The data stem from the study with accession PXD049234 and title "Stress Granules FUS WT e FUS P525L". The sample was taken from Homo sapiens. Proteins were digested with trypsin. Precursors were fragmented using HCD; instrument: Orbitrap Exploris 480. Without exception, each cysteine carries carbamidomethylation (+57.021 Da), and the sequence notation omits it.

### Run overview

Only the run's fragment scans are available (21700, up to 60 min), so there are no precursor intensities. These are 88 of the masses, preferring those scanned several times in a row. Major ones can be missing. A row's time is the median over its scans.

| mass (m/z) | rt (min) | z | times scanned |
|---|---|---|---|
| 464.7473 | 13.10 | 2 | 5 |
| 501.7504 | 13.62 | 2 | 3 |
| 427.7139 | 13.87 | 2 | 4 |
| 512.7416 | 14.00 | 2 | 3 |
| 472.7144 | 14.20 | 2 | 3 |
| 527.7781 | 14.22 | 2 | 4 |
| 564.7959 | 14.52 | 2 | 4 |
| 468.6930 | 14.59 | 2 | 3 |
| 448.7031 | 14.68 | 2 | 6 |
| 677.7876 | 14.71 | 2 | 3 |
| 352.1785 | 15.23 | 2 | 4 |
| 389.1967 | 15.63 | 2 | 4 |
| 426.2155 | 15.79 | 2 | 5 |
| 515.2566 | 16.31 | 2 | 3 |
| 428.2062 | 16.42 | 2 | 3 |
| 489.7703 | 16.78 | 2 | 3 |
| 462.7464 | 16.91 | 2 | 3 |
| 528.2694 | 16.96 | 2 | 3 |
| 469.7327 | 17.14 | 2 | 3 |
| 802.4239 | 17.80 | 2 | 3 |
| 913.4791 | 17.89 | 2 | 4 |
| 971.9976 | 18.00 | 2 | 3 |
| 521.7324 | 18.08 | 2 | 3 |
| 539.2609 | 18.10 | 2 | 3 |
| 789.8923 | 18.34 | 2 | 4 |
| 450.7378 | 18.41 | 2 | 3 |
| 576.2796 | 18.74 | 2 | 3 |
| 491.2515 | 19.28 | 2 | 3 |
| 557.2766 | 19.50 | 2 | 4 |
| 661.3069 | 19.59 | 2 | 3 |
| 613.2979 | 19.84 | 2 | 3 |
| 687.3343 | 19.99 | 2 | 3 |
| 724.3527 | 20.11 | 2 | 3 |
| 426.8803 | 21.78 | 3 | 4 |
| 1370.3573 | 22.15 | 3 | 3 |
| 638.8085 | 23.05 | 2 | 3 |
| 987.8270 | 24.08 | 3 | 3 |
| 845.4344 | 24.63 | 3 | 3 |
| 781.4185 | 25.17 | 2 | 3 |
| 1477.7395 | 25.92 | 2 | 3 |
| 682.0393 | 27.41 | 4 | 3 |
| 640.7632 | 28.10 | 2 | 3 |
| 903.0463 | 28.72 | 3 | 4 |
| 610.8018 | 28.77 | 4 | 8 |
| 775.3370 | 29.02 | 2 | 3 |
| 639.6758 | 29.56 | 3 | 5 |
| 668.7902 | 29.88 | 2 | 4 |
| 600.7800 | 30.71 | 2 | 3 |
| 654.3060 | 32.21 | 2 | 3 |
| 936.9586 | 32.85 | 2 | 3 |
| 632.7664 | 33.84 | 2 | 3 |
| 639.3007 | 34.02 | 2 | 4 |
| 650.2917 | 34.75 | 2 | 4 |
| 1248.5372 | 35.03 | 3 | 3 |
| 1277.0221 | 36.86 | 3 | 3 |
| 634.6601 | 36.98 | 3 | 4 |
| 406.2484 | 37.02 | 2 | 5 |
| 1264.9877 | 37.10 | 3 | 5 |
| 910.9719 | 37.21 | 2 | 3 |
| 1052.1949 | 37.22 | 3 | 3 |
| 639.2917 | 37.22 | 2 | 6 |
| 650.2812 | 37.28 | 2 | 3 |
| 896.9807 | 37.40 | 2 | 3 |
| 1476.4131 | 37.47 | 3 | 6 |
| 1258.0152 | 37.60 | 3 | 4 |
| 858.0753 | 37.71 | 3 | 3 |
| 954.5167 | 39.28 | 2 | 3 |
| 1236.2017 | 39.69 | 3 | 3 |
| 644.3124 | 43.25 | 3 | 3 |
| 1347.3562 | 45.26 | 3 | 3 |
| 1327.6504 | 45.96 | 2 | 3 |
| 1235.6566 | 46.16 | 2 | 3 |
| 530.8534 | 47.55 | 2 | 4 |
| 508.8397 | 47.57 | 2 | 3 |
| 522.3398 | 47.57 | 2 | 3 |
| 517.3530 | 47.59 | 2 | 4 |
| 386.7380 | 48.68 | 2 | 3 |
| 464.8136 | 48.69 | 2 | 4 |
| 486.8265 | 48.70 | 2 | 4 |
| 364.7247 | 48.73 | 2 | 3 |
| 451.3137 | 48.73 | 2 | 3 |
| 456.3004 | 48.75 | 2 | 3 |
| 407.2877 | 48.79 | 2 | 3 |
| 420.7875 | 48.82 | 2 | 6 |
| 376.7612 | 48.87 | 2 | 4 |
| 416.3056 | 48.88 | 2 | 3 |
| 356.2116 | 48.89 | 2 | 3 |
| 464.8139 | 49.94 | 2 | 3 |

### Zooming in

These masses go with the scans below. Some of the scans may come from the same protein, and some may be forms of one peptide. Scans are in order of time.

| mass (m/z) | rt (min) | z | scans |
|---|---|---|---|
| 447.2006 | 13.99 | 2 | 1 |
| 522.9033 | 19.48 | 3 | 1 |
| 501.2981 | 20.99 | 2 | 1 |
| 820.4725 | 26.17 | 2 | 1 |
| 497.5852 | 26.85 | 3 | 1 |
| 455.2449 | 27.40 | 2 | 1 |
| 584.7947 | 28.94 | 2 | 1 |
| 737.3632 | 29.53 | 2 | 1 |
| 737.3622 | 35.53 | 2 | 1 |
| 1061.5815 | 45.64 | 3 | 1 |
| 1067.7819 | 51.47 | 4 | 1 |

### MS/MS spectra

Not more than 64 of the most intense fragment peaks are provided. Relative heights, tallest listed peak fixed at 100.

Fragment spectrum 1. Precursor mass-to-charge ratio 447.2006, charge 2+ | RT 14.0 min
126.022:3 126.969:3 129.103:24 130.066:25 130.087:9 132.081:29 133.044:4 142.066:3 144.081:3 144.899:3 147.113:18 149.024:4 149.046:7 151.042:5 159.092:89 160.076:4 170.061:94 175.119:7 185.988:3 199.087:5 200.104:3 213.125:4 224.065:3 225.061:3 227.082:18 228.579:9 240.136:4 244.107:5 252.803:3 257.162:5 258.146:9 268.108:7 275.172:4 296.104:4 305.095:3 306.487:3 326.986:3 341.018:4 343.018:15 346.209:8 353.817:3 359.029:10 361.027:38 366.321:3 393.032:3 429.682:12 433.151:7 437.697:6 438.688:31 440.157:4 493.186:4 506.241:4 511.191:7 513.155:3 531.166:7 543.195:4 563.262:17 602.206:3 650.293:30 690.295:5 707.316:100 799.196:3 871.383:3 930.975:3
Proposed peptide: WGSGCAQK
ID confidence: firm, 99%
Protein: Serine protease 1 (PRSS1, P00760, Bos taurus), a common contaminant
Peak identities:
y1-18: 129.103
y1-17: 130.087
imm C(cam): 133.044
y1: 147.113
imm W: 159.092
internal AQ: 200.104
b2: 244.107
y2-18: 257.162
y2-17: 258.146
y2: 275.172
internal SGC: 305.095
y3: 346.209
prec-17^2+: 438.688
y4: 506.241
y5: 563.262
y6: 650.293
y7-17: 690.295
y7: 707.316

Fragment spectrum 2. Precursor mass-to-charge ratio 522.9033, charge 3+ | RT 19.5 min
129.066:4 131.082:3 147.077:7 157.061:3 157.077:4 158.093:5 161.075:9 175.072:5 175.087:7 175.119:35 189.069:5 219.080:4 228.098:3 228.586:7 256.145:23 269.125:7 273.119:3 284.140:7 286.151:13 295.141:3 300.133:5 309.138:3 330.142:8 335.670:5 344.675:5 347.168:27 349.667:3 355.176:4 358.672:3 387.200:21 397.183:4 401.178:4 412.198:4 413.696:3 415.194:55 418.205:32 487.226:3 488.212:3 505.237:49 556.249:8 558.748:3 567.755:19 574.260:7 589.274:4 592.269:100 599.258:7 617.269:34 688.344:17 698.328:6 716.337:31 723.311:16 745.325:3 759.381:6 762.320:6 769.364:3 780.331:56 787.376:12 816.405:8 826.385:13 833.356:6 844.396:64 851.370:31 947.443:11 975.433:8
Proposed peptide: REGTGTEM[+15.9949]PMIGDR picked at isotope +1
ID confidence: speculative, 35%
Protein: Peptidyl-prolyl cis-trans isomerase FKBP4 (FKBP4, Q02790), if the peptide is right
Peak identities:
y1-17: 158.093
y1: 175.119
b2-17: 269.125
y2-17: 273.119
b2: 286.151
y3-17: 330.142
y6-18^2+: 335.670
y6^2+: 344.675
y3: 347.168
b9^2+: 488.212
y5-17: 574.260
y6: 688.344
b9: 975.433

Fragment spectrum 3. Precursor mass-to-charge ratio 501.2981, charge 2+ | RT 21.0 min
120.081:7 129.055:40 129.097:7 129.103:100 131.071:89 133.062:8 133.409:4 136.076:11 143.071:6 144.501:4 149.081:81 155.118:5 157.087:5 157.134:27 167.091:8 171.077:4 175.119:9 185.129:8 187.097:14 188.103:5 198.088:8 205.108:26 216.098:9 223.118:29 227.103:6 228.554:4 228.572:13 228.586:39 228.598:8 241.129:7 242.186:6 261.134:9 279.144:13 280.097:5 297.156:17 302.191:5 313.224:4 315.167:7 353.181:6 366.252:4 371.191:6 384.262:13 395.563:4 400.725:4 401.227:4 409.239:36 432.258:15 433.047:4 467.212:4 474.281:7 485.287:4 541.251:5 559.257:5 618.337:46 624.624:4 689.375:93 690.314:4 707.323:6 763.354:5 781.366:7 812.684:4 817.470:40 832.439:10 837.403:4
Proposed peptide: ALKAWSVAR
ID confidence: fair, 80%
Protein: Albumin (ALB, P02769, Bos taurus), a common contaminant, if the peptide is right
Peak identities:
a2: 157.134
y1: 175.119
b2: 185.129
b3: 313.224
b4-18: 366.252
b4: 384.262
y7-17^2+: 400.725
y7^2+: 409.239
y4: 432.258
y5: 618.337
y6: 689.375
y7: 817.470

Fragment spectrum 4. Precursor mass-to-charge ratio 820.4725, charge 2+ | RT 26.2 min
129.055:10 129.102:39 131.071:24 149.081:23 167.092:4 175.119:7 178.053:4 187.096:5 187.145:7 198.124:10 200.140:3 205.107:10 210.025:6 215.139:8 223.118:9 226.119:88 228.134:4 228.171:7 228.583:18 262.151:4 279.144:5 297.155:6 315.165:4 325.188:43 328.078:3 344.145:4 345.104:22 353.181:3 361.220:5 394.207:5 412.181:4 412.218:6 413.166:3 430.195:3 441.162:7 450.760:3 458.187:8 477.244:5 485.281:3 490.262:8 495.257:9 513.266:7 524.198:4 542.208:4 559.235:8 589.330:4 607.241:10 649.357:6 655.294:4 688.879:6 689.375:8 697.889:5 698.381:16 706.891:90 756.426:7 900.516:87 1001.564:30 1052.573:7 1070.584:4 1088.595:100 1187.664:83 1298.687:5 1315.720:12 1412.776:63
Proposed peptide: KVPQVSTPTLVEVSR
ID confidence: firm, 99%
Protein: Albumin (ALB, P02769, Bos taurus), a common contaminant
Peak identities:
y1: 175.119
internal TL-28: 187.145
internal PQ-28: 198.124
internal QV-28: 200.140
internal TL: 215.139
internal PQ: 226.119
internal QV: 228.134
b2: 228.171
y2: 262.151
internal QVS-18: 297.155
internal QVS: 315.165
internal VPQ: 325.188
y3: 361.220
internal PQVS: 412.218
y8^2+: 450.760
y4: 490.262
internal PQVST: 513.266
y5: 589.330
y12-18^2+: 649.357
y13-18^2+: 697.889
y13-17^2+: 698.381
y13^2+: 706.891
y14^2+: 756.426
y8: 900.516
y9: 1001.564
y10-18: 1070.584
y10: 1088.595
y11: 1187.664
y12-17: 1298.687
y12: 1315.720
y13: 1412.776

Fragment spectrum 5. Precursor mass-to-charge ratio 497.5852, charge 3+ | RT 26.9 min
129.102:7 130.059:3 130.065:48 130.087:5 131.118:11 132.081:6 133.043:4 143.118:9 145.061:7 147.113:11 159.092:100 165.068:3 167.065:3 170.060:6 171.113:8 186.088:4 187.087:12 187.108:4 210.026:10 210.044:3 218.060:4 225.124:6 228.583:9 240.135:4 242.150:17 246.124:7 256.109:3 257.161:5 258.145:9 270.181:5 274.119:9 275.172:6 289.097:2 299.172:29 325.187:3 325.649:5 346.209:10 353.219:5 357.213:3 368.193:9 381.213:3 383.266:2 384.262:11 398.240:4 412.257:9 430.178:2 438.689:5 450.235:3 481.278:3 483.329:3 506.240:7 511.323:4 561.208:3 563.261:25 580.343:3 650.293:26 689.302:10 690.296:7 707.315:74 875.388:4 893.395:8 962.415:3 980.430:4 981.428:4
Compared with scan 1, this peptide measures about 597.35 Da heavier. Recurring here: that scan's y1, y2, y3, y4, y5, y6 and y7.
Proposed peptide: LQGIVSWGSGCAQK
ID confidence: firm, 99%
Protein: Serine protease 1 (PRSS1, P00760, Bos taurus), a common contaminant
Peak identities:
y1-18: 129.102
y1-17: 130.087
imm C(cam): 133.043
internal GI-28: 143.118
internal GS: 145.061
y1: 147.113
imm W: 159.092
internal GI: 171.113
internal QG: 186.088
internal VS: 187.108
internal GC: 218.060
b2-17: 225.124
b2: 242.150
internal SW-28: 246.124
internal SW-18: 256.109
y2-18: 257.161
y2-17: 258.145
internal GIV: 270.181
internal SW: 274.119
y2: 275.172
internal GCA: 289.097
b3: 299.172
y6^2+: 325.649
y3: 346.209
internal GIVS: 357.213
a4: 384.262
internal QGIV: 398.240
b4: 412.257
y8-17^2+: 438.689
a5: 483.329
y4: 506.240
b5: 511.323
y5: 563.261
b6-18: 580.343
y6: 650.293
y7-18: 689.302
y7-17: 690.296
y7: 707.315
y8-18: 875.388
y8: 893.395
y9-18: 962.415
y9: 980.430
y9 M+1: 981.428

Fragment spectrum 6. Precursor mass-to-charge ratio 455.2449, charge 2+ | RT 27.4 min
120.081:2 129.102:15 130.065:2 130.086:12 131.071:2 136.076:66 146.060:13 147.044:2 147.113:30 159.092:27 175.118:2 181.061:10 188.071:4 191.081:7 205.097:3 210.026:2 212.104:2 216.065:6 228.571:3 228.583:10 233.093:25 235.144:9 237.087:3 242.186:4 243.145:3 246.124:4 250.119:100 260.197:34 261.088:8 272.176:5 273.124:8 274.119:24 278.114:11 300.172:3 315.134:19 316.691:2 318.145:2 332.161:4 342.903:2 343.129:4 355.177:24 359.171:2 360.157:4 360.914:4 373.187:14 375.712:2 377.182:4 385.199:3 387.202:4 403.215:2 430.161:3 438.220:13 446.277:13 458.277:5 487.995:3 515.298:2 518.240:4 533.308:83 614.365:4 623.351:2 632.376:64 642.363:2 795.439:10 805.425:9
Proposed peptide: NYVSWIK
ID confidence: firm, 99%
Protein: Serine protease 1 (PRSS1, P00760, Bos taurus), a common contaminant
Peak identities:
y1-18: 129.102
y1-17: 130.086
imm Y: 136.076
y1: 147.113
imm W: 159.092
y2-18: 242.186
internal SW-28: 246.124
a2: 250.119
y2: 260.197
b2-17: 261.088
internal WI-28: 272.176
internal SW: 274.119
b2: 278.114
internal WI: 300.172
y5^2+: 316.691
internal VSW-18: 355.177
b3-18: 359.171
b3-17: 360.157
internal VSW: 373.187
b3: 377.182
internal SWI: 387.202
y3: 446.277
y4-18: 515.298
y4: 533.308
y5-18: 614.365
y5: 632.376
y6: 795.439

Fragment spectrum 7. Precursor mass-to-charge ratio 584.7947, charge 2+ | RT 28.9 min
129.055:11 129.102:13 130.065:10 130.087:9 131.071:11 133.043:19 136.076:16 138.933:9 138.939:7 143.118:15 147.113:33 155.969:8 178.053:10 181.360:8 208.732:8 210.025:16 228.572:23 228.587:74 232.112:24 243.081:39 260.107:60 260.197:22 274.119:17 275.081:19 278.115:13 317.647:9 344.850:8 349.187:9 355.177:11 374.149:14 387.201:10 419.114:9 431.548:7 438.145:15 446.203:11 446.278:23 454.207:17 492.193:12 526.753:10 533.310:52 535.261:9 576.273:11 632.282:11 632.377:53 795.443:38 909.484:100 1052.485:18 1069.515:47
Relative to scan 6, the neutral mass is about 259.10 Da heavier. The peaks in common include scan 6's y1, y2, y3, y4, y5 and y6.
Proposed peptide: VCNYVSWIK
ID confidence: firm, 99%
Protein: Serine protease 1 (PRSS1, P00760, Bos taurus), a common contaminant
Peak identities:
y1-18: 129.102
y1-17: 130.087
imm C(cam): 133.043
imm Y: 136.076
y1: 147.113
a2: 232.112
b2: 260.107
y2: 260.197
internal SW: 274.119
internal CN: 275.081
internal NY: 278.115
b3: 374.149
internal SWI: 387.201
internal CNY: 438.145
y3: 446.278
y8-17^2+: 526.753
y4: 533.310
y8^2+: 535.261
y5: 632.377
y6: 795.443
y7: 909.484
y8-17: 1052.485
y8: 1069.515

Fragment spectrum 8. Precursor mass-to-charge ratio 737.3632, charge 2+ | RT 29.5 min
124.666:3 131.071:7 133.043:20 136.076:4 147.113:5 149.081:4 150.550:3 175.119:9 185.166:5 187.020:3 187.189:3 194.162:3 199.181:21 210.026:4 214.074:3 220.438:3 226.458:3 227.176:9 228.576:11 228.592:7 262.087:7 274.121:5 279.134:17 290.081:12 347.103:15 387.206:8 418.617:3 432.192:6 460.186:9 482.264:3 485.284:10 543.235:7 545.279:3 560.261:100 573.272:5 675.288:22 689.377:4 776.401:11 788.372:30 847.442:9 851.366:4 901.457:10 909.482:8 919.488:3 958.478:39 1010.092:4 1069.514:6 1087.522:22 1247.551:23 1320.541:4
Proposed peptide: LLCEGLLDPQCR
ID confidence: firm, 99%
Protein: Ribonuclease inhibitor (RNH1, P13489)
Peak identities:
imm C(cam): 133.043
y1: 175.119
a2: 199.181
b2: 227.176
internal CE-28: 262.087
internal LC: 274.121
internal CE: 290.081
internal CEG: 347.103
b3: 387.206
internal LCEG: 460.186
y4-17: 543.235
a5: 545.279
y4: 560.261
b5: 573.272
y5: 675.288
y6: 788.372
y7: 901.457
y8: 958.478
y9-18: 1069.514
y9: 1087.522
y10: 1247.551

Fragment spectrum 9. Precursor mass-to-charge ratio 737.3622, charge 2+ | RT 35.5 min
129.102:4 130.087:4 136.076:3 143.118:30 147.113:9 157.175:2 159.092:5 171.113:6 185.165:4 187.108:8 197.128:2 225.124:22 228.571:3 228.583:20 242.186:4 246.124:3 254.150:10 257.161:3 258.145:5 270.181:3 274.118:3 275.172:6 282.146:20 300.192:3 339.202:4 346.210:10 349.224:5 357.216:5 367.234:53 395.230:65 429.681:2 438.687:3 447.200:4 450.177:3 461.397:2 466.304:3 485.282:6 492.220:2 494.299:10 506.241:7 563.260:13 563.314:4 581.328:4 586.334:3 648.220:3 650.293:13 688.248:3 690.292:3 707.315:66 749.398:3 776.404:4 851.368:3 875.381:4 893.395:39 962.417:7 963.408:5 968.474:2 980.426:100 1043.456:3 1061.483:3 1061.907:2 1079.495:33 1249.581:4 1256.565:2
Compared with scan 5, the neutral mass is about 17.02 Da lighter. The peaks in common include that scan's y2, y3, y4, y5, y6, y7, y8 and y9. Moved by the same mass: that scan's b2 to 225.124, b3 to 282.146, b4 to 395.230, b5 to 494.299.
Proposed peptide: LQ[-17.0265]GIVSWGSGCAQK
ID confidence: fair, 75%
Protein: Serine protease 1 (PRSS1, P00760, Bos taurus), a common contaminant, if the peptide is right
Peak identities:
y1-18: 129.102
y1-17: 130.087
internal GI-28: 143.118
y1: 147.113
imm W: 159.092
internal GI: 171.113
internal VS: 187.108
a2: 197.128
b2: 225.124
internal SW-28: 246.124
a3: 254.150
y2-18: 257.161
y2-17: 258.145
internal GIV: 270.181
internal SW: 274.118
y2: 275.172
b3: 282.146
internal IVS: 300.192
y3: 346.210
internal GIVS: 357.216
a4: 367.234
b4: 395.230
y8-17^2+: 438.687
y8^2+: 447.200
a5: 466.304
b5: 494.299
y4: 506.241
y5: 563.260
b6-18: 563.314
b6: 581.328
y6: 650.293
y7-17: 690.292
y7: 707.315
b7-18: 749.398
y8-18: 875.381
y8: 893.395
y9-18: 962.417
y9-17: 963.408
y9: 980.426
y10-18: 1061.483
y10: 1079.495

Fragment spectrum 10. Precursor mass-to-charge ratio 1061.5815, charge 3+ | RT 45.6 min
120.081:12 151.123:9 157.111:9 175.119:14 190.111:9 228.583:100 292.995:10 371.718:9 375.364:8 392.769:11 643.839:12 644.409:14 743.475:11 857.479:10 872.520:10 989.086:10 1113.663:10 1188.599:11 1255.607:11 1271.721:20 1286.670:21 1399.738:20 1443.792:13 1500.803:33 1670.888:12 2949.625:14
Proposed peptide: KLLELMENTDVIIVAGGDGTLQEVVTGVLR
ID confidence: good, 90%
Protein: Acylglycerol kinase, mitochondrial (AGK, Q53H12)
Peak identities:
y1: 175.119
b11^2+: 643.839
y6: 644.409
y7: 743.475
b7: 857.479
y8: 872.520
y10: 1113.663
y12: 1271.721
b11: 1286.670
b12: 1399.738
y14: 1443.792
y15: 1500.803
y17: 1670.888

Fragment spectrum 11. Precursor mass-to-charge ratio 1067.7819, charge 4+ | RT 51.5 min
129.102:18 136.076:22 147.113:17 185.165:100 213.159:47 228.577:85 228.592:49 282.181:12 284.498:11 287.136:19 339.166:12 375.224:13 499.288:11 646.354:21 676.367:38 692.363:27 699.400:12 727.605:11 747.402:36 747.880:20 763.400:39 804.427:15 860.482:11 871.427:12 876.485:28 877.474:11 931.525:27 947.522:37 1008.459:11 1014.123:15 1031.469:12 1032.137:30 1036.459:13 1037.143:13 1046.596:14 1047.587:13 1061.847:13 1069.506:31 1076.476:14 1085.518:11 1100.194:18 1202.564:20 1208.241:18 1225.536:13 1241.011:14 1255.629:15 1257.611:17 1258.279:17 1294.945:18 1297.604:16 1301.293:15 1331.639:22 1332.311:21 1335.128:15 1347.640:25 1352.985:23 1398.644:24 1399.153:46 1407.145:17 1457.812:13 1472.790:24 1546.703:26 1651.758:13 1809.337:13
Proposed peptide: LVSAQFPIDHFTHIFIDEAGHCMEPESLVAIAGLM[+15.9949]EVK
ID confidence: good, 90%
Protein: Helicase MOV-10 (MOV10, Q9HCE1)
Peak identities:
y1-18: 129.102
y1: 147.113
a2: 185.165
b2: 213.159
b3-18: 282.181
internal SAQ: 287.136
y3: 375.224
b5: 499.288
b6: 646.354
y6: 692.363
y7-64: 699.400
y7: 763.400
y8: 876.485
y9: 947.522
b27^3+: 1037.143
y10: 1046.596
y32^3+: 1208.241
b11: 1255.629
y24^2+: 1331.639
b24^2+: 1398.644
b24^2+ M+1: 1399.153
y14: 1472.790
b27-17^2+: 1546.703

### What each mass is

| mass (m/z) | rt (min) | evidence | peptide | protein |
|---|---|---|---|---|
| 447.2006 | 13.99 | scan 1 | WGSGCAQK | PRSS1 of Bos taurus, a contaminant |
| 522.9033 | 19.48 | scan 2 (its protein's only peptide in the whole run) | REGTGTEM[+15.9949]PMIGDR picked at isotope +1 (only a guess) | FKBP4, if the peptide is right (rests on one peptide) |
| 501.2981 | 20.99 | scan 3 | ALKAWSVAR (uncertain) | ALB of Bos taurus, a contaminant, if the peptide is right |
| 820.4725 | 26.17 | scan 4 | KVPQVSTPTLVEVSR | ALB of Bos taurus, a contaminant |
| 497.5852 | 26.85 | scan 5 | LQGIVSWGSGCAQK | PRSS1 of Bos taurus, a contaminant |
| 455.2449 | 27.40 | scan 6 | NYVSWIK | PRSS1 of Bos taurus, a contaminant |
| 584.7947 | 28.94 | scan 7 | VCNYVSWIK | PRSS1 of Bos taurus, a contaminant |
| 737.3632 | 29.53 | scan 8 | LLCEGLLDPQCR | RNH1 |
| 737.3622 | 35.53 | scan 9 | LQ[-17.0265]GIVSWGSGCAQK (uncertain) | PRSS1 of Bos taurus, a contaminant, if the peptide is right |
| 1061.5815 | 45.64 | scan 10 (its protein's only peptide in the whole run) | KLLELMENTDVIIVAGGDGTLQEVVTGVLR | AGK (rests on one peptide) |
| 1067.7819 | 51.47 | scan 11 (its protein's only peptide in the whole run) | LVSAQFPIDHFTHIFIDEAGHCMEPESLVAIAGLM[+15.9949]EVK | MOV10 (rests on one peptide) |

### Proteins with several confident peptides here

- Scans 1, 5, 6 and 7: 4 peptides of Serine protease 1 (PRSS1, P00760, Bos taurus), a common contaminant. These scans cover residues 210-223 and 232-240 of its 246 residues. Scan 9 may belong here too.